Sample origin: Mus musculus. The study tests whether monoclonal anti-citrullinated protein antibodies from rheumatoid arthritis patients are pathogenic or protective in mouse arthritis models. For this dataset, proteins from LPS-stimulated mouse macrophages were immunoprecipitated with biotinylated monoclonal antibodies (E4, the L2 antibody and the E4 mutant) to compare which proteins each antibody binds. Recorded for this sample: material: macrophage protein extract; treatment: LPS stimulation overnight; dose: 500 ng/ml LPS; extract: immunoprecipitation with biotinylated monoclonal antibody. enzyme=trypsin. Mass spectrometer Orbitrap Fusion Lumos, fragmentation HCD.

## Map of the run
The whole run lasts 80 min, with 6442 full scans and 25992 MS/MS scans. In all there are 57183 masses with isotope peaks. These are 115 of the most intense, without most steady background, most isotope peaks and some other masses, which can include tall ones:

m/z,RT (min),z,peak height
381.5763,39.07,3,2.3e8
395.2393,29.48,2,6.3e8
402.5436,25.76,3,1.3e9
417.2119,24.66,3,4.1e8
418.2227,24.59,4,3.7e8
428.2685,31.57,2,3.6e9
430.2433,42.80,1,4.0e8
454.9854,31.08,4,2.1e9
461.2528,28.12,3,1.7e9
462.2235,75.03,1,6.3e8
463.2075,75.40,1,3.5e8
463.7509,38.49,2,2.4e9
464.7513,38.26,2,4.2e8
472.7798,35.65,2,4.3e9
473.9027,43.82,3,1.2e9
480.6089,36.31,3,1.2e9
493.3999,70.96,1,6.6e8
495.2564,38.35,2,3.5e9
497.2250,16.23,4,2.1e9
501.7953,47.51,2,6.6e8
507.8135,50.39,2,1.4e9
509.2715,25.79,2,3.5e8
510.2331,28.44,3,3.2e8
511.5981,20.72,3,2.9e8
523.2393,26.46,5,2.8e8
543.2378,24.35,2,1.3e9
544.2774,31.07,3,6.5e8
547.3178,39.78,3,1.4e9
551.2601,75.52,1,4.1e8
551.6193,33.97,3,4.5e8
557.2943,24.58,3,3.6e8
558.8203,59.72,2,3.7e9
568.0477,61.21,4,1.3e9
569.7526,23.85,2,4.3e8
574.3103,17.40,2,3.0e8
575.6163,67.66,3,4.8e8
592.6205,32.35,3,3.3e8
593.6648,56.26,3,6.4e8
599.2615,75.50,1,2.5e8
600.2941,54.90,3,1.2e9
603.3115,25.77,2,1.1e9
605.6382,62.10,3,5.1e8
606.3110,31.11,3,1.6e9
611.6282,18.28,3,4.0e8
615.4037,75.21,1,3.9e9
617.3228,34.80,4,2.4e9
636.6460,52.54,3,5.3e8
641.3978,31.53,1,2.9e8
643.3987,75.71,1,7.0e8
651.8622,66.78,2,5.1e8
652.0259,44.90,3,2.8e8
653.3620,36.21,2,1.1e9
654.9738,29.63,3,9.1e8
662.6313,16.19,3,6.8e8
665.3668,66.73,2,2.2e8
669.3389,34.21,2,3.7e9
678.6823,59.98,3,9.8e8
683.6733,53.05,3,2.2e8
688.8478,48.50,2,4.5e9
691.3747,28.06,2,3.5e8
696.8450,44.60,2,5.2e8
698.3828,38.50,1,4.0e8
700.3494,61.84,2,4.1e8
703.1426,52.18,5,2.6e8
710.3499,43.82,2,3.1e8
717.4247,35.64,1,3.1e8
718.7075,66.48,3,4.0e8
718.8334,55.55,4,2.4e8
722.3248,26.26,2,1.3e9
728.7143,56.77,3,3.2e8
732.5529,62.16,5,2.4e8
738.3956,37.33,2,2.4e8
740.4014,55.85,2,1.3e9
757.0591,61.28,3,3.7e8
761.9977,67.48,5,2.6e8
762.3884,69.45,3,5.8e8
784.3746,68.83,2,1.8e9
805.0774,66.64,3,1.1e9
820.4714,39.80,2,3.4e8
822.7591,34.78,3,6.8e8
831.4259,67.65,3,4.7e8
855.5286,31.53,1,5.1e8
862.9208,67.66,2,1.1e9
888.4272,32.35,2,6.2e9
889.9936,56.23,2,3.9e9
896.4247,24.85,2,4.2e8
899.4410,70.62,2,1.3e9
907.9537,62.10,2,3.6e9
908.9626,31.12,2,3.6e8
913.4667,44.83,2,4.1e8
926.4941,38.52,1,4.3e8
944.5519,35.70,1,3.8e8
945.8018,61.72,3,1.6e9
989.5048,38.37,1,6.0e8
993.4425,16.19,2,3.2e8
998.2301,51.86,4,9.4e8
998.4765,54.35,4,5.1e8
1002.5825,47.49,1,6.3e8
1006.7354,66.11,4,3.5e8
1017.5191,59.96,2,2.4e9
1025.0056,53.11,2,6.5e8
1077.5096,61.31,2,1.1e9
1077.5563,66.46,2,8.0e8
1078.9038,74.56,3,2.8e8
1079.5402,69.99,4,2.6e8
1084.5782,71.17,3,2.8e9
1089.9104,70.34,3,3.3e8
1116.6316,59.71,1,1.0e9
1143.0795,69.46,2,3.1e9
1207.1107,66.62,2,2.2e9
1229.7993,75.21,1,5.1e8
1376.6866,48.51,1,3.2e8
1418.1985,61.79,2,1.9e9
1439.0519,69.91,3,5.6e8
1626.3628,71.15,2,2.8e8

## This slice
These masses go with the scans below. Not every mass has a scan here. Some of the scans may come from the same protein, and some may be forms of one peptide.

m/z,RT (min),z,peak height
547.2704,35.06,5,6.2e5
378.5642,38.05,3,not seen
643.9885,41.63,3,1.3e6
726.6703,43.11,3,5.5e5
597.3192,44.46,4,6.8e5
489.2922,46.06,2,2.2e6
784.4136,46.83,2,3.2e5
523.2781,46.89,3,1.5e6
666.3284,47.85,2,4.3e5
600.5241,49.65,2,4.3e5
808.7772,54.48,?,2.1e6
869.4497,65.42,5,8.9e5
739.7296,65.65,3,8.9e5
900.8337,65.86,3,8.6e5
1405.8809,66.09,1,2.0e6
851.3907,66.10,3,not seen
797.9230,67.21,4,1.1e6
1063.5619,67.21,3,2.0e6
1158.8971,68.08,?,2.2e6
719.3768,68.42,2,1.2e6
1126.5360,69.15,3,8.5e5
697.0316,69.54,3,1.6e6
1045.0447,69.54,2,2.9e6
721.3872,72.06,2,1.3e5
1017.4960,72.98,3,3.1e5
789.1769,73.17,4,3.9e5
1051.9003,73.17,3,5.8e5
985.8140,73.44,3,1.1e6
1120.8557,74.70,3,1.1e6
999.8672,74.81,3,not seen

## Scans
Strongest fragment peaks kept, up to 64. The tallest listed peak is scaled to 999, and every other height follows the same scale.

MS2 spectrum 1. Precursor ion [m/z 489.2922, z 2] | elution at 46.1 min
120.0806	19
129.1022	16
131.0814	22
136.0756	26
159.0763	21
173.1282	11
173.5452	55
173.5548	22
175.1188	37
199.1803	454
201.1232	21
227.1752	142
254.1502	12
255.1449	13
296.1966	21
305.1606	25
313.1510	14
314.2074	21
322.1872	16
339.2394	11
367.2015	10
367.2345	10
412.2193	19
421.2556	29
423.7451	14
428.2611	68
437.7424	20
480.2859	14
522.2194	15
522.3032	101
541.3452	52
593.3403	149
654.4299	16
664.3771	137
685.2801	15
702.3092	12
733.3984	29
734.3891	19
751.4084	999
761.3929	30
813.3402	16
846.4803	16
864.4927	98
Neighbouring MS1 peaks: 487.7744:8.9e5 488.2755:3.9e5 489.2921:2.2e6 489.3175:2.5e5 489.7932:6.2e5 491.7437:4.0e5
Labelled peaks: y1 at 175.12, y2 at 322.19, y3 at 421.26, y4 at 522.30, y5 at 593.34, y6 at 664.38, y7 at 751.41, y8 at 864.49, b2 at 227.18, b3 at 314.21, y2-NH3 at 305.16, y7-H2O at 733.40, y7-NH3 at 734.39, y7-H2O++ at 367.20, y8-H2O at 846.48, y8-H2O++ at 423.75, b3-H2O at 296.20, b4-H2O at 367.23, a2 at 199.18, precursor-H2O++ at 480.29, int. SA-CO at 131.08, int. SA at 159.08, int. LS-CO at 173.13, int. LS at 201.12, imm(F) at 120.08
Peptide: LLSAATVFR
Chance of being right: 99%
Source protein: E3 ubiquitin-protein ligase RNF213 (Rnf213, E9Q555)

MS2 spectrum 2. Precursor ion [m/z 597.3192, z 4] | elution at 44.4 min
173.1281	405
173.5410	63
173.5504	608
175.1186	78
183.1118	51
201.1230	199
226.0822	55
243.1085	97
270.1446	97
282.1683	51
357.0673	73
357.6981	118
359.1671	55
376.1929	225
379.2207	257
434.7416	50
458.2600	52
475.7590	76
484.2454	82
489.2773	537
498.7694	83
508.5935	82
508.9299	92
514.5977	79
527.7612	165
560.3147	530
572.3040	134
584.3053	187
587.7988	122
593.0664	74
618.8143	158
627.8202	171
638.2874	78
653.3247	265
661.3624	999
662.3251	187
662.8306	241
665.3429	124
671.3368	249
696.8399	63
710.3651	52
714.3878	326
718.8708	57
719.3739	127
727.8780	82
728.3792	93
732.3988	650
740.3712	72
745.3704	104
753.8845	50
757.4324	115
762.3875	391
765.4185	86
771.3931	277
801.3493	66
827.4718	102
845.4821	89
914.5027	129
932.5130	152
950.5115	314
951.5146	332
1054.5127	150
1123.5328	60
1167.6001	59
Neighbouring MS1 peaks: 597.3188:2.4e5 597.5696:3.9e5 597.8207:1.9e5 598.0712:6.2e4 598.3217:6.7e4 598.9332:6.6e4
Labelled peaks: y1 at 175.12, y3 at 376.19, y4 at 489.28, y5 at 560.31, y6 at 661.36, y7 at 732.40, y8 at 845.48, y9 at 932.51, b2 at 201.12, b4 at 458.26, b10 at 1054.51, b10++ at 527.76, b11 at 1167.60, b11++ at 584.31, b12++ at 627.82, b13++ at 671.34, b14++ at 727.88, b15++ at 771.39, b15+++ at 514.60, y3-NH3 at 359.17, y7-H2O at 714.39, y7-H2O++ at 357.70, y8-H2O at 827.47, y9-H2O at 914.50, b2-H2O at 183.11, b12-H2O++ at 618.81, b13-H2O++ at 662.33, b14-H2O++ at 718.87, b15-H2O++ at 762.39, a2 at 173.13, precursor-NH3++++ at 593.07, b13-H2O++ 13C at 662.83, b14++ 13C at 728.38
Peptide: TVKESHGSVELSSLSLATAINSR
Chance of being right: 99%
Source protein: E3 ubiquitin-protein ligase RNF213 (Rnf213, E9Q555)

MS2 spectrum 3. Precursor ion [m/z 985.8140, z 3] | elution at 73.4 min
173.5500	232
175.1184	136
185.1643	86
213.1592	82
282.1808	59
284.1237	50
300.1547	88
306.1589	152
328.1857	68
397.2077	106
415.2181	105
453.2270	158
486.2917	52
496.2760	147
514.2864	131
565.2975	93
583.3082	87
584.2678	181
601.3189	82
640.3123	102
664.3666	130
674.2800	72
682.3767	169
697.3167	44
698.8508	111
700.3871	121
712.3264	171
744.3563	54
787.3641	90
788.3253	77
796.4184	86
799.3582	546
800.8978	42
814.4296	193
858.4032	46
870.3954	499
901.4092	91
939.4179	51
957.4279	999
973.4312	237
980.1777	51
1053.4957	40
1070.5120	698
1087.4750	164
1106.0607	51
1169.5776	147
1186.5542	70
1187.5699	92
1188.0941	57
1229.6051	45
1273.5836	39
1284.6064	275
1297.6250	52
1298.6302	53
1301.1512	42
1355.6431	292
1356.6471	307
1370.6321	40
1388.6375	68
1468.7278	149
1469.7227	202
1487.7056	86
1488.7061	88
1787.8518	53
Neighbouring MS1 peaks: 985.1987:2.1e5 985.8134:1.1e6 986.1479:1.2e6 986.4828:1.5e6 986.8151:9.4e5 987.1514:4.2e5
Labelled peaks: y1 at 175.12, y2 at 306.16, y3 at 453.23, y4 at 584.27, y5 at 712.33, y6 at 799.36, y7 at 870.40, y8 at 957.43, y9 at 1070.51, y10 at 1169.58, y11 at 1284.61, y12 at 1355.64, y13 at 1468.73, b2 at 213.16, b3 at 328.19, b4 at 415.22, b5 at 514.29, b6 at 601.32, b7 at 700.39, b8 at 814.43, b13 at 1388.64, b14 at 1487.71, y4-NH3++ at 284.12, y8-H2O at 939.42, b4-H2O at 397.21, b5-H2O at 496.28, b6-H2O at 583.31, b7-H2O at 682.38, b8-H2O at 796.42, b13-H2O at 1370.63, a2 at 185.16, a5 at 486.29, int. IAD at 300.15, int. PSETC(cam)V at 674.28, y12 13C at 1356.65, y13 13C at 1469.72, b14 13C at 1488.71
Peptide: LVDSVSVNPSETC(cam)VIADVLSASQMFMR
Chance of being right: 99%
Source protein: E3 ubiquitin-protein ligase RNF213 (Rnf213, E9Q555)

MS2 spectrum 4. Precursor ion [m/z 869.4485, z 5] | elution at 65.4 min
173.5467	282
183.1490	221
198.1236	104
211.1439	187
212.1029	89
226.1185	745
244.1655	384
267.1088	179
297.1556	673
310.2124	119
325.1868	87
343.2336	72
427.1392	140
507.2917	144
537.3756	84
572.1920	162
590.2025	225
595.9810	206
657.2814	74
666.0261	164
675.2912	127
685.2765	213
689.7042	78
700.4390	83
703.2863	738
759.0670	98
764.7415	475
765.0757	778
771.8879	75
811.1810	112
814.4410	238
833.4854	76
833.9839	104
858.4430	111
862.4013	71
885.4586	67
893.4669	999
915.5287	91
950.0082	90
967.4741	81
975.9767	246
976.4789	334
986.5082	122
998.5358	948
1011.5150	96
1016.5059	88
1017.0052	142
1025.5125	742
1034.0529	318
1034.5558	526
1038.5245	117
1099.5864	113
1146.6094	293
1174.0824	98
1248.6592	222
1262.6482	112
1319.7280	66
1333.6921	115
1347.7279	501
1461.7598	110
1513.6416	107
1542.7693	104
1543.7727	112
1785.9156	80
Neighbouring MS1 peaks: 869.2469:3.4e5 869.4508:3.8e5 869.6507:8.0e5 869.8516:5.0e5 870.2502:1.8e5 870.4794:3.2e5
Labelled peaks: y2 at 244.17, y3 at 343.23, y7 at 858.44, y8 at 986.51, y9 at 1099.59, y10 at 1262.65, y11 at 1333.69, y12 at 1461.76, y15 at 1785.92, y15++ at 893.47, y15+++ at 595.98, y16++ at 950.01, y17++ at 998.54, y17+++ at 666.03, y18++ at 1034.05, y18+++ at 689.70, y20++ at 1146.61, y20+++ at 764.74, b2 at 267.11, b3 at 427.14, b4 at 590.20, b5 at 703.29, b12 at 1513.64, b16++ at 975.98, b17++ at 1025.51, b4-H2O at 572.19, b5-H2O at 685.28, b17-H2O++ at 1016.51, a5 at 675.29, int. IP-CO at 183.15, int. PQ-CO at 198.12, int. IP at 211.14, int. PN at 212.10, int. PQ at 226.12, int. PQA at 297.16, int. VPL at 310.21, int. VPQ at 325.19, int. PQAPL at 507.29, y20+++ 13C at 765.08, b16++ 13C at 976.48, b17-H2O++ 13C at 1017.01, y18++ 13C at 1034.56
Peptide: EHC(cam)YIPSTFSQYKVPLVPQAPLPNIQAYLQSHYQVPK picked at isotope +2
Chance of being right: 99%
Source protein: E3 ubiquitin-protein ligase RNF213 (Rnf213, E9Q555)

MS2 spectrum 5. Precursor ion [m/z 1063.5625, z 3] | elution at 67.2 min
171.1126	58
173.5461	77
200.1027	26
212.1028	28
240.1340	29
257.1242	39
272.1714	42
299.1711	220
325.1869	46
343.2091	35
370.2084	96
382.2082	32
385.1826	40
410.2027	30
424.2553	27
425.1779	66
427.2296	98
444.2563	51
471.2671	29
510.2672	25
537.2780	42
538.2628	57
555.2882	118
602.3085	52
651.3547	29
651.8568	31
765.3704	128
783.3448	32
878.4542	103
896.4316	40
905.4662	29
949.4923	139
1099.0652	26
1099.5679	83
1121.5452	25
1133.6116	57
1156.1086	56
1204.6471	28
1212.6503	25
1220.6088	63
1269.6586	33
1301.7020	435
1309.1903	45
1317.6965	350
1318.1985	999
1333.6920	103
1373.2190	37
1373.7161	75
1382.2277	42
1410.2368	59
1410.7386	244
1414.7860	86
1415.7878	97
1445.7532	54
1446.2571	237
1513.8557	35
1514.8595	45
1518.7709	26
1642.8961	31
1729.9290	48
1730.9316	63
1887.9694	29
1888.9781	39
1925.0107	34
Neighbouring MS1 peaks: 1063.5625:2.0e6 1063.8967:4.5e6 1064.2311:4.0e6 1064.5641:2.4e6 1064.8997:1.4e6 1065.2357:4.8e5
Labelled peaks: y2 at 272.17, y3 at 343.21, y4 at 471.27, y5 at 602.31, y6 at 765.37, y7 at 878.45, y8 at 949.49, y10 at 1133.61, y11 at 1204.65, y12 at 1301.70, y12++ at 651.35, y13 at 1414.79, y14 at 1513.86, y15 at 1642.90, y16 at 1729.93, y20++ at 1099.07, y24++ at 1317.70, y26++ at 1410.24, y27++ at 1445.75, b2 at 171.11, b3 at 299.17, b4 at 370.21, b5 at 427.23, b6 at 555.29, b18 at 1887.97, b23++ at 1156.11, b24++ at 1212.65, y24-NH3++ at 1309.19, y25-NH3++ at 1373.22, b5-NH3 at 410.20, b6-H2O at 537.28, b6-NH3 at 538.26, int. QA at 200.10, int. PN at 212.10, int. PAA at 240.13, int. QAG at 257.12, int. PNL at 325.19, int. QAGQ at 385.18, int. PAALA at 424.26, y12++ 13C at 651.86, y24++ 13C at 1318.20, y25-NH3++ 13C at 1373.72, y13 13C at 1415.79, y14 13C at 1514.86, y16 13C at 1730.93, b18 13C at 1888.98
Peptide: GLQAGQPNLILC(cam)GHSEVLPAALAIYMQAPR
Chance of being right: 99%
Source protein: E3 ubiquitin-protein ligase RNF213 (Rnf213, E9Q555)

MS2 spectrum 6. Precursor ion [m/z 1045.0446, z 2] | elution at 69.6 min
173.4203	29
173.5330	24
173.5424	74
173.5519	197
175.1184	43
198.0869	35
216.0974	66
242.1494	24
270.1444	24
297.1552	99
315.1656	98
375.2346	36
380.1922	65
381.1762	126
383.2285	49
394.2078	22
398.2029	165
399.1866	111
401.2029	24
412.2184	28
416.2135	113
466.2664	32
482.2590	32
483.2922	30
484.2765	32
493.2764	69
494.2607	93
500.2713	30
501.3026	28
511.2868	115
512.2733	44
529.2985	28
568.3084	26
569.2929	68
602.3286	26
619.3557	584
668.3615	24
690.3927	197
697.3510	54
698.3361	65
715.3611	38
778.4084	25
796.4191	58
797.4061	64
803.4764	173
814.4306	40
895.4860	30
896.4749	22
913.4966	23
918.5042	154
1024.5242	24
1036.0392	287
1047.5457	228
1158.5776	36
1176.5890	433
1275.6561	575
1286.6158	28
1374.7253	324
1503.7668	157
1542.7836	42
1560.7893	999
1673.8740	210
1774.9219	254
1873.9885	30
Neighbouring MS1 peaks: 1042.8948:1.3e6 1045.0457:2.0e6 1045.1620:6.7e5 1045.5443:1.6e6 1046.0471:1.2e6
Labelled peaks: y1 at 175.12, y3 at 375.23, y5 at 619.36, y6 at 690.39, y7 at 803.48, y8 at 918.50, y9 at 1047.55, y10 at 1176.59, y11 at 1275.66, y12 at 1374.73, y13 at 1503.77, y14 at 1560.79, y15 at 1673.87, y16 at 1774.92, y17 at 1873.99, b2 at 216.10, b3 at 315.17, b4 at 416.21, b5 at 529.30, b7 at 715.36, b8 at 814.43, b9 at 913.50, b12 at 1286.62, y5-NH3 at 602.33, y10-H2O at 1158.58, y14-H2O at 1542.78, b2-H2O at 198.09, b3-H2O at 297.16, b4-H2O at 398.20, b4-NH3 at 399.19, b5-H2O at 511.29, b5-NH3 at 512.27, b6-H2O at 568.31, b6-NH3 at 569.29, b7-H2O at 697.35, b7-NH3 at 698.34, b8-H2O at 796.42, b8-NH3 at 797.41, b9-H2O at 895.49, b9-NH3 at 896.47, b10-H2O at 1024.52, a5 at 501.30, precursor-H2O++ at 1036.04, int. TIGE at 401.20
Peptide: QSVTIGEVVEEDLAPFSLR
Chance of being right: 99%
Source protein: E3 ubiquitin-protein ligase RNF213 (Rnf213, E9Q555)

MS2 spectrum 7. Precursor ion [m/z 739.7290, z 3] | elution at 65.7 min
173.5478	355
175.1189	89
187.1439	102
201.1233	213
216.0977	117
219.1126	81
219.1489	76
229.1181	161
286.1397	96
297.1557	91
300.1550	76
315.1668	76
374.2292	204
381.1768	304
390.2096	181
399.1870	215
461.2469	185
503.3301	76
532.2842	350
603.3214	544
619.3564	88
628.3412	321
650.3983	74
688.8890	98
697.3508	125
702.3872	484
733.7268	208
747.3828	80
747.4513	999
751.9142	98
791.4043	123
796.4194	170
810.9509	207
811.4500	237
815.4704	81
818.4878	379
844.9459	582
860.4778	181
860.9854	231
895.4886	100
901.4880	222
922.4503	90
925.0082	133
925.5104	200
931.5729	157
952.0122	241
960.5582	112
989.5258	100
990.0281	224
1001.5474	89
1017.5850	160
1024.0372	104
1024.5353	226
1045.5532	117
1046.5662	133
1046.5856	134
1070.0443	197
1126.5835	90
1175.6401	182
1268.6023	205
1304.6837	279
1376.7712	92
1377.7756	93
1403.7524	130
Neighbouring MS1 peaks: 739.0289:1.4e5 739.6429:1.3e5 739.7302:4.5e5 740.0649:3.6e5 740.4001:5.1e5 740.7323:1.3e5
Compared with scan 6, this peptide measures about 128.09 Da heavier. Recurring here: that scan's b2 and b3. Shifted by that mass: that scan's y3 to 503.33 (y4 here), y5 to 747.45 (y6 here), y6 to 818.49 (y7 here), y7 to 931.57 (y8 here), y9 to 1175.64 (y10 here).
Labelled peaks: y4 at 503.33, y5 at 650.40, y6 at 747.45, y6++ at 374.23, y7 at 818.49, y8 at 931.57, y10 at 1175.64, y11 at 1304.68, y12 at 1403.75, y13++ at 751.91, y15++ at 844.95, y16++ at 901.49, y17++ at 952.01, y18++ at 1001.55, b2 at 216.10, b3 at 315.17, b3-H2O at 297.16, b4-NH3 at 399.19, b7-H2O at 697.35, b8-H2O at 796.42, b9-H2O at 895.49, b10-H2O at 1024.54, b12-H2O at 1268.60, precursor-H2O+++ at 733.73, int. VT at 201.12, int. EV at 229.12, int. GEV at 286.14, int. IGE at 300.16
Peptide: QSVTIGEVVEEDLAPFSLRK
Chance of being right: 99%
Source protein: E3 ubiquitin-protein ligase RNF213 (Rnf213, E9Q555)

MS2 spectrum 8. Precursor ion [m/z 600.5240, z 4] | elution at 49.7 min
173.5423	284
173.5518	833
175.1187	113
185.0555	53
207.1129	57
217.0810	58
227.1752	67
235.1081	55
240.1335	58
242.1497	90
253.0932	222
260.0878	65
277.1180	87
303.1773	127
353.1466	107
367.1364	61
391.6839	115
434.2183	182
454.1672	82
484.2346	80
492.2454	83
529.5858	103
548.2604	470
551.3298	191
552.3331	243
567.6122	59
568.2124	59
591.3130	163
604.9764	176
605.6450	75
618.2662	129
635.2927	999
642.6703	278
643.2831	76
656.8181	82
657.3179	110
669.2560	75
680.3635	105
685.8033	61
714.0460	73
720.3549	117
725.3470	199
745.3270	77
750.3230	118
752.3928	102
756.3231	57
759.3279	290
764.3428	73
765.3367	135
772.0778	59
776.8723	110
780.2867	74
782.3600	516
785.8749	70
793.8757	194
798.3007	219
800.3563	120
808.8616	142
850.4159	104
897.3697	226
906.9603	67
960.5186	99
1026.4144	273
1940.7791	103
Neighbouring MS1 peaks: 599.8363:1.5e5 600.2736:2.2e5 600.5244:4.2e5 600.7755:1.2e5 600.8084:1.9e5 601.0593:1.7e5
Labelled peaks: y1 at 175.12, y2 at 303.18, y3 at 434.22, y4 at 548.26, y5 at 635.29, y6 at 782.36, y6++ at 391.68, b2 at 253.09, b3 at 367.14, b4 at 454.17, b5 at 568.21, b6 at 669.26, b7 at 798.30, b8 at 897.37, b9 at 1026.41, b13++ at 759.33, b14++ at 808.86, y5-NH3 at 618.27, y6-H2O at 764.34, y6-NH3 at 765.34, b7-H2O at 780.29, b12-H2O++ at 685.80, b13-H2O++ at 750.32, b14-NH3++ at 800.36, int. FS-CO at 207.11, int. SE at 217.08, int. FS at 235.11, int. EKFS at 492.25
Peptide: DHNSNTEVEKFSEVFSNMQR picked at isotope +1
Chance of being right: 99%
Source protein: E3 ubiquitin-protein ligase RNF213 (Rnf213, E9Q555)

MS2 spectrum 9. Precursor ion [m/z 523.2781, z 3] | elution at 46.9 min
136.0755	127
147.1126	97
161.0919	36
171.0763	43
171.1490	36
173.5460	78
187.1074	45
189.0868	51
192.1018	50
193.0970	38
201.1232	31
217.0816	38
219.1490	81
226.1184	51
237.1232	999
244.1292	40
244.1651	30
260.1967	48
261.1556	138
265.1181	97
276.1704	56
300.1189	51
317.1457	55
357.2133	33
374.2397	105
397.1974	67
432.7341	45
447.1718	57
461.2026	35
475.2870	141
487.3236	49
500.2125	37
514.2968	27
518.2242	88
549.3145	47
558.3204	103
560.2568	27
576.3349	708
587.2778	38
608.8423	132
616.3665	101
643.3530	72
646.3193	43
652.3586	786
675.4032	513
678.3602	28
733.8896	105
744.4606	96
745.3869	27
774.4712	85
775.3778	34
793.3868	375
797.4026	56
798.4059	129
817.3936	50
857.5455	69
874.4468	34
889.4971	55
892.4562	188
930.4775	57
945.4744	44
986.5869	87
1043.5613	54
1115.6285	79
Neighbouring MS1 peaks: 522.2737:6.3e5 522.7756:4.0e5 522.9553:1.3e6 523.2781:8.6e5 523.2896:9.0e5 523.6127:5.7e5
Labelled peaks: y1 at 147.11, y2 at 261.16, y3 at 374.24, y4 at 487.32, y4++ at 244.17, y5 at 616.37, y6 at 744.46, y7 at 857.55, y8 at 986.59, y9 at 1115.63, y9++ at 558.32, y10++ at 608.84, y11++ at 652.36, y12++ at 733.89, b2 at 265.12, y2-NH3 at 244.13, y3-NH3 at 357.21, y9-H2O++ at 549.31, y11-H2O++ at 643.35, a2 at 237.12, int. ST-CO at 161.09, int. ST-H2O at 171.08, int. ST at 189.09, int. STEE at 447.17, imm(Y) at 136.08
Peptide: TYSTEELKELLNK
Chance of being right: 99%
Source protein: E3 ubiquitin-protein ligase RNF213 (Rnf213, E9Q555)
Probably co-isolated: FKGPFTDVVTTNLK (3+, m/z 522.96): y2 at 260.20, b2 at 276.17, y4 at 475.29, y5 at 576.33, y6 at 675.40, b6 at 678.36, y7 at 774.47, b7 at 793.39, y8 at 889.50, b8 at 892.46

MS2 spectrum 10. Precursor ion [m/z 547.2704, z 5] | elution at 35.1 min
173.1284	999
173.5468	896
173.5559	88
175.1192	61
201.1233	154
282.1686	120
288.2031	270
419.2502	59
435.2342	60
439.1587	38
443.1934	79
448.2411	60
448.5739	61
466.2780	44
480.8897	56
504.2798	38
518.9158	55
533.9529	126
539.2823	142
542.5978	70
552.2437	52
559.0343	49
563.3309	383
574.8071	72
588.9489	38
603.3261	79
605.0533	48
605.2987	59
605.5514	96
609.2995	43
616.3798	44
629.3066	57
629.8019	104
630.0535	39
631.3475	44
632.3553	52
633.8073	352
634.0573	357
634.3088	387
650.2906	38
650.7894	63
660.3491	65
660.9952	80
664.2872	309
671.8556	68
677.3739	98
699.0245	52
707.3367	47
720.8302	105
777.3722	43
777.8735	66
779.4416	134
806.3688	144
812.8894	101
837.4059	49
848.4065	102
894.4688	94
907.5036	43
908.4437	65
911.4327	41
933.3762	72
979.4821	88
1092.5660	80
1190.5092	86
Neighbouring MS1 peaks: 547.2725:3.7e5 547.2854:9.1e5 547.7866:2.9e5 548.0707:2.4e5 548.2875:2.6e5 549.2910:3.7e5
Labelled peaks: y3 at 466.28, y4 at 563.33, y4++ at 282.17, y5 at 677.37, y6 at 837.41, y7 at 908.44, y8 at 979.48, y9 at 1092.57, y10++ at 603.33, y11++ at 671.86, y11+++ at 448.24, y14+++ at 533.95, y17+++ at 661.00, b2 at 201.12, y5-NH3 at 660.35, a2 at 173.13, int. DGEH at 439.16, y11+++ 13C at 448.57
Peptide: TVDGEHLHEDSGLHIIAAC(cam)NPYRK
Chance of being right: 99%
Source protein: E3 ubiquitin-protein ligase RNF213 (Rnf213, E9Q555)

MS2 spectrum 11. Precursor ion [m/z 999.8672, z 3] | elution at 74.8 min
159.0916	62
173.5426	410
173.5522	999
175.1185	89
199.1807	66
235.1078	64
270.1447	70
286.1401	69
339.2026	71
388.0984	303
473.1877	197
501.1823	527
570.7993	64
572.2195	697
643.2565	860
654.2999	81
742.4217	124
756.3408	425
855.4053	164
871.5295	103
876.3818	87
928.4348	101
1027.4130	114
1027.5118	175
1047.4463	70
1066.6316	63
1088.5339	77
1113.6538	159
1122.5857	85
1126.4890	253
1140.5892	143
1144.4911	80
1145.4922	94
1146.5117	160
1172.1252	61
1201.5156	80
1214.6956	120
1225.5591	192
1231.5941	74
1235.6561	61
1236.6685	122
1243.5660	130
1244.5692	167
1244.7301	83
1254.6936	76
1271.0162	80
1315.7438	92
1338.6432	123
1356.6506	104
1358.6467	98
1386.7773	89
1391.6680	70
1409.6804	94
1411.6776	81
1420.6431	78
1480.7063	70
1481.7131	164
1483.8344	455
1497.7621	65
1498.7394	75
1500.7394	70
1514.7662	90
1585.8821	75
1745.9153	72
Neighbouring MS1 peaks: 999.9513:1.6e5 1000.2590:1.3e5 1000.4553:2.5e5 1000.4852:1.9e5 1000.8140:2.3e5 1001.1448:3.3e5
Labelled peaks: y1 at 175.12, y7 at 871.53, y9 at 1113.65, y10 at 1214.70, y11 at 1315.74, y12 at 1386.78, y13 at 1483.83, y13++ at 742.42, b3 at 339.20, b8 at 928.43, b9 at 1027.51, b10 at 1140.59, b13 at 1514.77, b10-H2O at 1122.59, b11-H2O at 1235.66, int. TPA at 270.14
Peptide: QPLPTFDEVLLC(cam)TPATTIEEVELLLR
Chance of being right: 90%
Source protein: E3 ubiquitin-protein ligase RNF213 (Rnf213, E9Q555)

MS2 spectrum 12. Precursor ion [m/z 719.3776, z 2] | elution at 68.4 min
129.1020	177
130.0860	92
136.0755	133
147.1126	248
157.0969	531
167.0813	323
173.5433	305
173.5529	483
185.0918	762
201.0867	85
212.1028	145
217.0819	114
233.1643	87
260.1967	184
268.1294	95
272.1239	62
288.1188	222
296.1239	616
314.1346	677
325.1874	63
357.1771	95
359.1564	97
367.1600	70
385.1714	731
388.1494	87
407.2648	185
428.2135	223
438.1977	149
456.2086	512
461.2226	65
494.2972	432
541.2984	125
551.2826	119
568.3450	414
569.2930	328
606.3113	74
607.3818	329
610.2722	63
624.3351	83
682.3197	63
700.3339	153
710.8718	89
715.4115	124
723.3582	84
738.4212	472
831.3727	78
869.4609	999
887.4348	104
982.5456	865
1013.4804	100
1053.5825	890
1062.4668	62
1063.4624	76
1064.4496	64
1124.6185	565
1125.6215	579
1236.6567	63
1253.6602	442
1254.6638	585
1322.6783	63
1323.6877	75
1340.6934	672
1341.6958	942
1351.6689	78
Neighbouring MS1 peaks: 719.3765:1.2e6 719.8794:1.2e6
Labelled peaks: y1 at 147.11, y2 at 260.20, y3 at 407.26, y4 at 494.30, y5 at 607.38, y6 at 738.42, y7 at 869.46, y8 at 982.55, y9 at 1053.58, y10 at 1124.62, y11 at 1253.66, y12 at 1340.69, b2 at 185.09, b3 at 314.13, b4 at 385.17, b5 at 456.21, b6 at 569.29, b7 at 700.33, b8 at 831.37, y1-H2O at 129.10, y1-NH3 at 130.09, y12-H2O at 1322.68, b2-H2O at 167.08, b3-H2O at 296.12, b4-H2O at 367.16, b5-H2O at 438.20, b6-H2O at 551.28, b7-H2O at 682.32, b10-H2O at 1013.48, a2 at 157.10, a4 at 357.18, a5 at 428.21, a6 at 541.30, int. EA at 201.09, int. SE at 217.08, int. EAA at 272.12, int. SEA at 288.12, int. SEAA at 359.16, y10 13C at 1125.62, y11 13C at 1254.66, y12-H2O 13C at 1323.69, y12 13C at 1341.70
Peptide: PSEAALMMLSFIK
Chance of being right: 99%
Source protein: E3 ubiquitin-protein ligase RNF213 (Rnf213, E9Q555)

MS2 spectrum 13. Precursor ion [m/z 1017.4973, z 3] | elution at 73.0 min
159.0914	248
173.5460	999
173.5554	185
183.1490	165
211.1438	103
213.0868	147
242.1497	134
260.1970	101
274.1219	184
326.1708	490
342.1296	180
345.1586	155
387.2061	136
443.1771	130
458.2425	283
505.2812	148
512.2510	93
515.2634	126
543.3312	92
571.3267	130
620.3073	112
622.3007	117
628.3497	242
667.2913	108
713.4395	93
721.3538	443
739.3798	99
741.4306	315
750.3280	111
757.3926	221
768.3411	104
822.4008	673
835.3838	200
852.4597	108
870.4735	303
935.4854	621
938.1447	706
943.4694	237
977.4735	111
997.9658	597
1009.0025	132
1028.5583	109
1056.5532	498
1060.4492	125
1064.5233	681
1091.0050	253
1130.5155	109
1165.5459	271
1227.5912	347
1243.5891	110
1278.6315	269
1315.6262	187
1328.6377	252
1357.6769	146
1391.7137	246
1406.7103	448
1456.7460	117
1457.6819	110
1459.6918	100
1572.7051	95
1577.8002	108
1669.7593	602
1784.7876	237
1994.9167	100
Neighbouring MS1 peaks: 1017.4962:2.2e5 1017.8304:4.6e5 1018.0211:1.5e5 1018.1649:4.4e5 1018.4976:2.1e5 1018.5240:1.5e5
Labelled peaks: y2 at 260.20, y4 at 505.28, y5 at 620.31, y6 at 721.35, y7 at 822.40, y8 at 935.49, y9 at 1064.52, y10 at 1227.59, y11 at 1328.64, y12 at 1457.68, y13 at 1572.71, y14 at 1669.76, y14++ at 835.38, y15 at 1784.79, y17 at 1994.92, y17++ at 997.97, y18++ at 1091.01, b2 at 274.12, b3 at 387.21, b4 at 458.24, b5 at 571.33, b6 at 628.35, b7 at 741.43, b8 at 870.47, b9 at 1056.55, b8-H2O at 852.46, a5 at 543.33, a7 at 713.44, a9 at 1028.56, int. PI-CO at 183.15, int. PI at 211.14, int. DP at 213.09, int. ALG at 242.15, int. PID at 326.17, int. PDE at 342.13, int. C(cam)LA at 345.16, int. PDET at 443.18, int. WPID at 512.25, int. PIDPDE at 667.29, imm(W) at 159.09
Peptide: LC(cam)LALGIEWPIDPDETYELTTDNMLK
Chance of being right: 99%
Source protein: E3 ubiquitin-protein ligase RNF213 (Rnf213, E9Q555)

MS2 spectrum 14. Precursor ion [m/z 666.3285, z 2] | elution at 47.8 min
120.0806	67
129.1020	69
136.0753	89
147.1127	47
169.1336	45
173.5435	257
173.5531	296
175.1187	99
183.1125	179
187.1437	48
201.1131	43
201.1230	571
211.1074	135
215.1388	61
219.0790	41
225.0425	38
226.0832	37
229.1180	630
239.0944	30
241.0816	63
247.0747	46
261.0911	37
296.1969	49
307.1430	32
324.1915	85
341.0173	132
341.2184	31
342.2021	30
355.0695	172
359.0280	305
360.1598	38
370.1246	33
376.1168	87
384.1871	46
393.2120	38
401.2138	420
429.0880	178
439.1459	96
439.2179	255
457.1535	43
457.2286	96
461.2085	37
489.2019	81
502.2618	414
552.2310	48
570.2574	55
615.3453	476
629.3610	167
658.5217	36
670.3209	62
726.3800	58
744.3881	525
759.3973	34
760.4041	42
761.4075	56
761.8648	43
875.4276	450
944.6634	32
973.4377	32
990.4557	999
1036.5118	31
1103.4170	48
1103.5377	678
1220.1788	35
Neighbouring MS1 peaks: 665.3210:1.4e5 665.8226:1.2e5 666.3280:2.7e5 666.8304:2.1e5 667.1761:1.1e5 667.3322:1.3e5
Labelled peaks: y1 at 175.12, y3 at 401.21, y4 at 502.26, y5 at 615.35, y6 at 744.39, y7 at 875.43, y8 at 990.46, y9 at 1103.54, b2 at 229.12, b3 at 342.20, b4 at 457.23, y3-NH3 at 384.19, y6-H2O at 726.38, b2-H2O at 211.11, b3-H2O at 324.19, b4-H2O at 439.22, b5-H2O at 570.26, a2 at 201.12, int. LT-CO at 187.14, int. LT at 215.14, int. DM-CO at 219.08, int. DM at 247.07, int. ME at 261.09, int. IDM at 360.16, int. DME at 376.12, int. IDME at 489.20
Peptide: EVIDMELTPER
Chance of being right: 99%
Source protein: E3 ubiquitin-protein ligase RNF213 (Rnf213, E9Q555)

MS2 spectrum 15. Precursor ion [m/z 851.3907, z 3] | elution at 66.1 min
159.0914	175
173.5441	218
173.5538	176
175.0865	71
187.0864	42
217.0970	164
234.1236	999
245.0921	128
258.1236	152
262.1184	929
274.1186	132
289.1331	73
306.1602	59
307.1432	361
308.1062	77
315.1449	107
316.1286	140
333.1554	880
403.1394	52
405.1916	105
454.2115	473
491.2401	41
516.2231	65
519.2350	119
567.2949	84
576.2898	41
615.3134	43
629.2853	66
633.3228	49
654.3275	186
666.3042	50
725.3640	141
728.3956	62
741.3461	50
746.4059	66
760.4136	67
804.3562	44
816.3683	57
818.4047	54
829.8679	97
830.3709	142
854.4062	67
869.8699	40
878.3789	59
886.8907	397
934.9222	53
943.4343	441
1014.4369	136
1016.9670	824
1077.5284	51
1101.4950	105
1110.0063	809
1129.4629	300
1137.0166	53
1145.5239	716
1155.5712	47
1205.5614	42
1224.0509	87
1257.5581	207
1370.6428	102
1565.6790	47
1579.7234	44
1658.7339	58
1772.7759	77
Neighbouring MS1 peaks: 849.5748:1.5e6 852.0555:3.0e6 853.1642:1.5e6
Labelled peaks: y2 at 307.14, y3 at 454.21, y4 at 567.29, y5 at 654.33, y6 at 725.36, y7 at 854.41, y8 at 1014.44, y9 at 1129.46, y10 at 1257.56, y10++ at 629.29, y11 at 1370.64, y13 at 1658.73, y13++ at 829.87, y14 at 1772.78, y14++ at 886.89, y15++ at 943.43, y16++ at 1016.97, y17++ at 1110.01, y18++ at 1145.52, b2 at 262.12, b3 at 333.16, b4 at 519.24, b5 at 666.30, y2-H2O at 289.13, y12-NH3++ at 741.35, y14-NH3++ at 878.38, y15-NH3++ at 934.92, y17-NH3++ at 1101.50, y18-NH3++ at 1137.02, b2-NH3 at 245.09, b3-H2O at 315.14, b3-NH3 at 316.13, a2 at 234.12, a4 at 491.24, int. AW at 258.12, int. FC(cam) at 308.11, int. NC(cam)Q at 403.14, int. FAW at 405.19, int. LNC(cam)Q at 516.22, imm(W) at 159.09, y13++ 13C at 830.37
Peptide: NFAWFLNC(cam)QLKDC(cam)EASIFC(cam)K picked at isotope +1
Chance of being right: 99%
Source protein: E3 ubiquitin-protein ligase RNF213 (Rnf213, E9Q555)

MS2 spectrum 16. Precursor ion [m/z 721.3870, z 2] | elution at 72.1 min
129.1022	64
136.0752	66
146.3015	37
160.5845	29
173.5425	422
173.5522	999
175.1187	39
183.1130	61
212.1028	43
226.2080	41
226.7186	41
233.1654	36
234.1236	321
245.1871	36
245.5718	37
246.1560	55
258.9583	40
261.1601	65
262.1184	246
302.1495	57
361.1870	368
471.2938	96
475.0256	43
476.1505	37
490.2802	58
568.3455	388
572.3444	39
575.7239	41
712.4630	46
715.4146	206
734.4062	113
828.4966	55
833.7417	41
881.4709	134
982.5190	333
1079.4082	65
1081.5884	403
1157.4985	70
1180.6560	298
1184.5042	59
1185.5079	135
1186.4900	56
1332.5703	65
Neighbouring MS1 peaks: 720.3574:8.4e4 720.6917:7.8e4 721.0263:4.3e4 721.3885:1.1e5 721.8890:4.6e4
Labelled peaks: y1 at 175.12, y2 at 246.16, y4 at 490.28, y6 at 734.41, y7 at 881.47, y8 at 982.52, y9 at 1081.59, y10 at 1180.66, b2 at 262.12, b3 at 361.19, a2 at 234.12
Peptide: NFVVTFMILMAR
Chance of being right: 99%
Source protein: E3 ubiquitin-protein ligase RNF213 (Rnf213, E9Q555)

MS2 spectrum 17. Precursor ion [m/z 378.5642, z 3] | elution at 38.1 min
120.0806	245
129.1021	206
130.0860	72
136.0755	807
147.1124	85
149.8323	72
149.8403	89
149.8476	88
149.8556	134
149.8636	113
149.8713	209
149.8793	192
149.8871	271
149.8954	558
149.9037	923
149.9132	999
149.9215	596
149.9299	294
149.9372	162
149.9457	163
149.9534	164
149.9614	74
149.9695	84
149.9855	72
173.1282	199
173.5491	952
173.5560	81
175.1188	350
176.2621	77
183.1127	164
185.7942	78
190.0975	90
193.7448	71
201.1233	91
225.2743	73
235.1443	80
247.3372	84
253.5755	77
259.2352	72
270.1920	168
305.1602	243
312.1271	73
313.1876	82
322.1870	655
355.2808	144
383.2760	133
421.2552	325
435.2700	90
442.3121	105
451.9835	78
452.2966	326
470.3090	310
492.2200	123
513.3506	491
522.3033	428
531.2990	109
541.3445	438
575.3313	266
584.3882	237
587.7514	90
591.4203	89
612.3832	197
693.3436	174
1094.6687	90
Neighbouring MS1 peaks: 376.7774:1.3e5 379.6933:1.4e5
Against scan 1, this peptide measures about 156.10 Da heavier. Shared peaks include scan 1's y1, y2, y3 and y4. Shifted by that mass: scan 1's b2 to 383.28 (b3 here), b3 to 470.31 (b4 here).
Labelled peaks: y1 at 175.12, y2 at 322.19, y3 at 421.26, y4 at 522.30, b2 at 270.19, b3 at 383.28, b4 at 470.31, b5 at 541.34, b6 at 612.38, y2-NH3 at 305.16, y5-H2O at 575.33, b4-H2O at 452.30, a3 at 355.28, a4 at 442.31, a5 at 513.35, a6 at 584.39, imm(F) at 120.08
Peptide: RLLSAATVFR
Chance of being right: 99%
Source protein: E3 ubiquitin-protein ligase RNF213 (Rnf213, E9Q555)

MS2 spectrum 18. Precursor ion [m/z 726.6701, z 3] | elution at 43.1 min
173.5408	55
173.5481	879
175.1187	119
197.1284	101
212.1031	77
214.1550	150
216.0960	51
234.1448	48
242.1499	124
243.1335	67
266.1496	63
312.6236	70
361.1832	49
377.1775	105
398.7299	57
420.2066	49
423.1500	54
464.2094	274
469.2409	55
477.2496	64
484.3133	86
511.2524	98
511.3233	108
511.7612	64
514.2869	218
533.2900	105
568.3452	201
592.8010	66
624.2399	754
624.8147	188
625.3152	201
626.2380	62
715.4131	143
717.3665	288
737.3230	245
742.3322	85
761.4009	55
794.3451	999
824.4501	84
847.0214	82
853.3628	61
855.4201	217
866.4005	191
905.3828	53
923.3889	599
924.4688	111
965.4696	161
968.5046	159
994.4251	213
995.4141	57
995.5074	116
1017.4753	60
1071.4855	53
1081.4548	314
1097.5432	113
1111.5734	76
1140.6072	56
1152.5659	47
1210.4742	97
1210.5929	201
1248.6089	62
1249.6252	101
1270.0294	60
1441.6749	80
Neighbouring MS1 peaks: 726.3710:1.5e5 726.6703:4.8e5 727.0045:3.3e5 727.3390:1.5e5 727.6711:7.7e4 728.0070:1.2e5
Labelled peaks: y1 at 175.12, y3 at 377.18, y4 at 464.21, y5 at 624.24, y5++ at 312.62, y6 at 737.32, y7 at 794.35, y8 at 923.39, y9 at 994.43, y10 at 1081.45, y18++ at 1017.48, b7 at 742.33, b8 at 855.42, b9 at 968.50, b10 at 1097.54, b14 at 1441.67, y8-H2O at 905.38, int. PN at 212.10, int. EL at 243.13, int. PNEK at 469.24, int. KELI at 484.31
Peptide: GSPNEKELIESAEGIC(cam)SSDR
Chance of being right: 99%
Source protein: E3 ubiquitin-protein ligase RNF213 (Rnf213, E9Q555)

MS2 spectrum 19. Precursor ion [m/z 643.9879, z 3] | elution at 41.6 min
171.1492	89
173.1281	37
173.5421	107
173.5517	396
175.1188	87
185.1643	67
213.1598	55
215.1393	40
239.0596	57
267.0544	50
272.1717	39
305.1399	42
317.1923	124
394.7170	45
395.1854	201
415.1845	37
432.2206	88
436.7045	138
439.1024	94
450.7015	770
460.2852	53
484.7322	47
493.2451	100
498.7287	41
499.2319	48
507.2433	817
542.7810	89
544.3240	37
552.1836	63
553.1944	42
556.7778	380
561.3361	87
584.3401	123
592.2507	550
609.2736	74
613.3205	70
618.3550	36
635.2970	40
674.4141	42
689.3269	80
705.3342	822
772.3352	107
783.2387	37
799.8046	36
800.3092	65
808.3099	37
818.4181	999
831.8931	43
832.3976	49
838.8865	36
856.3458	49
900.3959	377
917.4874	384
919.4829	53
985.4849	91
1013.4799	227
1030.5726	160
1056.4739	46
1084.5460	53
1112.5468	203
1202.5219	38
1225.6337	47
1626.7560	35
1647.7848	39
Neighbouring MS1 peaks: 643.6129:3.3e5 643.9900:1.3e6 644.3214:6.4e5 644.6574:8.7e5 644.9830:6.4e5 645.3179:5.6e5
Labelled peaks: y1 at 175.12, y3 at 317.19, y4 at 432.22, y5 at 592.25, y6 at 705.33, y7 at 818.42, y8 at 917.49, y9 at 1030.57, b5 at 609.27, b5++ at 305.14, b6 at 772.34, b7 at 900.40, b7++ at 450.70, b8 at 1013.48, b8++ at 507.24, b9 at 1112.55, b9++ at 556.78, b10 at 1225.63, b10++ at 613.32, b8-NH3++ at 498.73, a8 at 985.48, a9 at 1084.55, int. LV-CO at 185.16, int. LV at 213.16, b8-NH3++ 13C at 499.23
Peptide: AHREDYQLVILC(cam)DAAR
Chance of being right: 90%
Source protein: E3 ubiquitin-protein ligase RNF213 (Rnf213, E9Q555)

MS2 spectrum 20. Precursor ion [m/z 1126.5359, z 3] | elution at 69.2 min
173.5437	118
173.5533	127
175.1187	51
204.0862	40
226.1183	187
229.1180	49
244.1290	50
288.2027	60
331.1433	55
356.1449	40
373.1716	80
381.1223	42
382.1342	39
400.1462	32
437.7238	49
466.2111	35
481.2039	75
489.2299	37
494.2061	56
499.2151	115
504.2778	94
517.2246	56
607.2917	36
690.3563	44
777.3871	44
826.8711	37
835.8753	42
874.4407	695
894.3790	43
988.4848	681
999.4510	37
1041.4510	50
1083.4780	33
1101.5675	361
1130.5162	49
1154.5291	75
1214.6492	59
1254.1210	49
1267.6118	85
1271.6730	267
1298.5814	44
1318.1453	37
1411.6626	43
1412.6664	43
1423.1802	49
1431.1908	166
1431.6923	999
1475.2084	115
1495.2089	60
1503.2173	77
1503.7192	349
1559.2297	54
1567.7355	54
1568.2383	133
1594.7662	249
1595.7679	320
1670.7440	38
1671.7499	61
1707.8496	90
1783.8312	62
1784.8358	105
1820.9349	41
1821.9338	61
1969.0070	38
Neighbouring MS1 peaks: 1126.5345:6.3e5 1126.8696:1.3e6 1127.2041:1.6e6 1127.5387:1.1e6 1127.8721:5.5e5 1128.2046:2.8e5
Labelled peaks: y1 at 175.12, y2 at 288.20, y4 at 504.28, y5 at 690.36, y6 at 777.39, y7 at 874.44, y7++ at 437.72, y8 at 988.48, y9 at 1101.57, y10 at 1214.65, y11 at 1271.67, y12 at 1431.69, y13 at 1594.77, y14 at 1707.85, y15 at 1820.93, y21++ at 1318.15, y23++ at 1431.19, y25++ at 1503.22, y26++ at 1567.74, b3 at 244.13, b4 at 373.17, b6 at 517.22, b15 at 1670.74, b15++ at 835.88, b16 at 1783.83, y26-NH3++ at 1559.23, b3-H2O at 226.12, b6-H2O at 499.22, b15-H2O++ at 826.87, a6 at 489.23, int. VE at 229.12, int. C(cam)GL at 331.14, int. PEE at 356.14, int. YC(cam)G at 381.12, int. IYC(cam)G at 494.21, y26++ 13C at 1568.24, y13 13C at 1595.77, b15 13C at 1671.75, b16 13C at 1784.84, y15 13C at 1821.93
Peptide: GSVEGSPEEC(cam)LQHFLIYC(cam)GLINPSWSELR
Chance of being right: 99%
Source protein: E3 ubiquitin-protein ligase RNF213 (Rnf213, E9Q555)

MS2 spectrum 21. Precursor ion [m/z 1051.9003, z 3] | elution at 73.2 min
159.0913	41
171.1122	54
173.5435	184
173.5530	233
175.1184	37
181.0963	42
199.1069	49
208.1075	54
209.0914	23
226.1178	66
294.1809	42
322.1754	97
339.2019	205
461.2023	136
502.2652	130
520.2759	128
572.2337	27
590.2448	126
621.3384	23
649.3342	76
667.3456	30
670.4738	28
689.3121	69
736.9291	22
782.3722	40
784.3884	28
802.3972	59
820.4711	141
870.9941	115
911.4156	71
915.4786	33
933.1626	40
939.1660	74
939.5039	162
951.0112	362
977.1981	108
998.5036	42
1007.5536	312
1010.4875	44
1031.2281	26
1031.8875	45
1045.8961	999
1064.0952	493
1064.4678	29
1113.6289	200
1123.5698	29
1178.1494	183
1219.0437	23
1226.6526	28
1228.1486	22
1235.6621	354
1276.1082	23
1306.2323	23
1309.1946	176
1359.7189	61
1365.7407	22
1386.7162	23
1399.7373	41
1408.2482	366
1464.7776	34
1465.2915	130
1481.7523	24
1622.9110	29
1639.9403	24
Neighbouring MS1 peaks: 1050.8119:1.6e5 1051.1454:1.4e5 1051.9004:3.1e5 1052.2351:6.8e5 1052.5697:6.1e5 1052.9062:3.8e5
Against scan 11, the neutral mass is about 156.10 Da heavier. The peaks in common include that scan's b3 and y1. Shifted by that mass, divided by the ion's charge: scan 11's y13 to 1639.94 (y14 here), y13++ to 820.47 (y14++ here).
Labelled peaks: y1 at 175.12, y5 at 670.47, y14 at 1639.94, y14++ at 820.47, y15++ at 870.99, y16++ at 951.01, y17++ at 1007.55, y18++ at 1064.10, y19++ at 1113.63, y20++ at 1178.15, y21++ at 1235.66, y22++ at 1309.19, y23++ at 1359.72, y24++ at 1408.25, y24+++ at 939.17, y25++ at 1464.78, b2 at 226.12, b3 at 339.20, y14-NH3 at 1622.91, y21-H2O++ at 1226.65, y24-NH3++ at 1399.74, b2-H2O at 208.11, b2-NH3 at 209.09, b3-NH3 at 322.18, b5-NH3 at 520.28, b6-NH3 at 667.35, b7-NH3 at 782.37, b8-NH3 at 911.42, b9-NH3 at 1010.49, b10-NH3 at 1123.57, precursor-H2O+++ at 1045.90, int. PT-CO at 171.11, int. PT-H2O at 181.10, int. PT at 199.11, int. PTFD at 461.20, int. PTFDE at 590.24, int. PTFDEV at 689.31, y24+++ 13C at 939.50
Peptide: QPLPTFDEVLLC(cam)TPATTIEEVELLLRR
Chance of being right: 99%
Source protein: E3 ubiquitin-protein ligase RNF213 (Rnf213, E9Q555)

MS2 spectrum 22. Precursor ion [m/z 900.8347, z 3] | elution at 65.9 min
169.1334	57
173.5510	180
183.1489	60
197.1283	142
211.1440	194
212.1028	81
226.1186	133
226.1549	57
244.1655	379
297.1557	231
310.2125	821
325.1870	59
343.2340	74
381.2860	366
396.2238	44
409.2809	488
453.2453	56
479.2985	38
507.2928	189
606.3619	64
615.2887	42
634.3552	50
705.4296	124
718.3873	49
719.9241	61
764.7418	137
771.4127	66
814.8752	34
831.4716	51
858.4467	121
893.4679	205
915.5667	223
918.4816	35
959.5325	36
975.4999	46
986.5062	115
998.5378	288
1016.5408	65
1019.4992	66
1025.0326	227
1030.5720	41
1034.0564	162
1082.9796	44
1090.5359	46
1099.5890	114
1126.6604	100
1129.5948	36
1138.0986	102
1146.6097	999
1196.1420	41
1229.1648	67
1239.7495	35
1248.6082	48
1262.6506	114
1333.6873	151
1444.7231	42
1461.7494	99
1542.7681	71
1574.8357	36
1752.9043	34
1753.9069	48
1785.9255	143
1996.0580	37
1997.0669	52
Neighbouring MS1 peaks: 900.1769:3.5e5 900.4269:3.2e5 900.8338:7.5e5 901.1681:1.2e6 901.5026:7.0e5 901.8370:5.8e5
Labelled peaks: y2 at 244.17, y3 at 343.23, y5 at 634.36, y6 at 771.41, y7 at 858.45, y8 at 986.51, y9 at 1099.59, y10 at 1262.65, y11 at 1333.69, y12 at 1461.75, y13 at 1574.84, y15 at 1785.93, y15++ at 893.47, y17 at 1996.06, y17++ at 998.54, y20++ at 1146.61, y21++ at 1196.14, b2 at 197.13, b3 at 310.21, b4 at 409.28, b7 at 705.43, b9 at 915.57, b11 at 1126.66, b12 at 1239.75, b22++ at 1229.16, y2-H2O at 226.15, y12-NH3 at 1444.72, y20-NH3++ at 1138.10, a2 at 169.13, a4 at 381.29, int. PL-CO at 183.15, int. PL at 211.14, int. PN at 212.10, int. PQ at 226.12, int. PQA at 297.16, int. VPQ at 325.19, int. VPQA at 396.22, int. PNIQ at 453.25, int. PQAPL at 507.29, int. PLVPQA at 606.36, y17 13C at 1997.07
Peptide: VPLVPQAPLPNIQAYLQSHYQVPK
Chance of being right: 99%
Source protein: E3 ubiquitin-protein ligase RNF213 (Rnf213, E9Q555)

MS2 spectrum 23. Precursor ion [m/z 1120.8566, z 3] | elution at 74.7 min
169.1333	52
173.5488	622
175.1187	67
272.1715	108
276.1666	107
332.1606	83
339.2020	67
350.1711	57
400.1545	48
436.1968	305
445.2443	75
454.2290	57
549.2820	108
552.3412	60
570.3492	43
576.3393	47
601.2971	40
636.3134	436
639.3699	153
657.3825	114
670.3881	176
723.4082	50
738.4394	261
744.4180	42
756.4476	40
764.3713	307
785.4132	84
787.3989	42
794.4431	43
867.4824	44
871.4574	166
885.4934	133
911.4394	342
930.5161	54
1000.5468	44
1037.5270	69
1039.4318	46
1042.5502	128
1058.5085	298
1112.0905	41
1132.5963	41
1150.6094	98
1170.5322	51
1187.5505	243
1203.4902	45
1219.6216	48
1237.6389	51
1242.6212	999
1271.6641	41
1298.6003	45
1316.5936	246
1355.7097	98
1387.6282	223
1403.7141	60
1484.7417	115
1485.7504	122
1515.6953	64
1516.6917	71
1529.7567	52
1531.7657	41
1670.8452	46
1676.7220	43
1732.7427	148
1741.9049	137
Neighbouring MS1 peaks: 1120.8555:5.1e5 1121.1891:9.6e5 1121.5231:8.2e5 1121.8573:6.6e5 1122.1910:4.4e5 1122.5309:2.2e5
Labelled peaks: y1 at 175.12, y2 at 276.17, y3 at 436.20, y4 at 549.28, y5 at 636.31, y6 at 764.37, y7 at 911.44, y8 at 1058.51, y9 at 1187.55, y10 at 1316.59, y11 at 1387.63, y12 at 1515.70, y14 at 1732.74, b3 at 350.17, b5 at 576.34, b6 at 723.41, b7 at 794.44, b9 at 1037.53, b10 at 1150.61, b11 at 1237.64, b13 at 1529.76, y9-NH3 at 1170.53, b3-H2O at 332.16, b4-H2O at 445.24, b10-H2O at 1132.60, y12 13C at 1516.69
Peptide: VYSLLFADQLSYEVGC(cam)QAEEFFQSLC(cam)TR
Chance of being right: 99%
Source protein: E3 ubiquitin-protein ligase RNF213 (Rnf213, E9Q555)

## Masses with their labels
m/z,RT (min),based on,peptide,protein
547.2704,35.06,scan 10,TVDGEHLHEDSGLHIIAAC(cam)NPYRK,Rnf213
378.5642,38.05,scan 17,RLLSAATVFR,Rnf213
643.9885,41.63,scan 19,AHREDYQLVILC(cam)DAAR,Rnf213
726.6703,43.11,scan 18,GSPNEKELIESAEGIC(cam)SSDR,Rnf213
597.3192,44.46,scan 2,TVKESHGSVELSSLSLATAINSR,Rnf213
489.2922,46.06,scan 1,LLSAATVFR,Rnf213
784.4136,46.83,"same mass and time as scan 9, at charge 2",TYSTEELKELLNK,Rnf213
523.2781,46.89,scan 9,TYSTEELKELLNK,Rnf213
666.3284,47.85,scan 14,EVIDMELTPER,Rnf213
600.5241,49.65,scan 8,DHNSNTEVEKFSEVFSNMQR picked at isotope +1,Rnf213
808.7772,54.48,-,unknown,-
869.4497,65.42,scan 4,EHC(cam)YIPSTFSQYKVPLVPQAPLPNIQAYLQSHYQVPK picked at isotope +2,Rnf213
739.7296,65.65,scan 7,QSVTIGEVVEEDLAPFSLRK,Rnf213
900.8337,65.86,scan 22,VPLVPQAPLPNIQAYLQSHYQVPK,Rnf213
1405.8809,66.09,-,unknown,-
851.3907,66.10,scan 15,NFAWFLNC(cam)QLKDC(cam)EASIFC(cam)K picked at isotope +1,Rnf213
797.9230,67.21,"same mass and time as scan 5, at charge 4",GLQAGQPNLILC(cam)GHSEVLPAALAIYMQAPR,Rnf213
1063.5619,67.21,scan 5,GLQAGQPNLILC(cam)GHSEVLPAALAIYMQAPR,Rnf213
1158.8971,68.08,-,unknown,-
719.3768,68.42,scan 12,PSEAALMMLSFIK,Rnf213
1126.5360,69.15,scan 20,GSVEGSPEEC(cam)LQHFLIYC(cam)GLINPSWSELR,Rnf213
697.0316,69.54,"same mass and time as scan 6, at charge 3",QSVTIGEVVEEDLAPFSLR,Rnf213
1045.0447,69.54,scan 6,QSVTIGEVVEEDLAPFSLR,Rnf213
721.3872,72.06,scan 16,NFVVTFMILMAR,Rnf213
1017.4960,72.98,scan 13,LC(cam)LALGIEWPIDPDETYELTTDNMLK,Rnf213
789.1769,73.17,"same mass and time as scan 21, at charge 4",QPLPTFDEVLLC(cam)TPATTIEEVELLLRR,Rnf213
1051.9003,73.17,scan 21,QPLPTFDEVLLC(cam)TPATTIEEVELLLRR,Rnf213
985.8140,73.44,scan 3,LVDSVSVNPSETC(cam)VIADVLSASQMFMR,Rnf213
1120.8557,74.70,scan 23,VYSLLFADQLSYEVGC(cam)QAEEFFQSLC(cam)TR,Rnf213
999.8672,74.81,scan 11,QPLPTFDEVLLC(cam)TPATTIEEVELLLR,Rnf213

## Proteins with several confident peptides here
- Scans 1, 2, 3, 4, 5, 6, 7, 8, 9, 10, 11, 12, 13, 14, 15, 16, 17, 18, 19, 20, 21, 22 and 23: 23 peptides of E3 ubiquitin-protein ligase RNF213 (Rnf213, E9Q555). These scans cover residues 1484-1506, 1542-1554, 1563-1582, 1683-1695, 1786-1842, 1853-1943, 2098-2108, 2149-2197, 2210-2221, 2238-2257, 2338-2363, 2467-2490, 2562-2588 and 2864-2883 of its 5148 residues.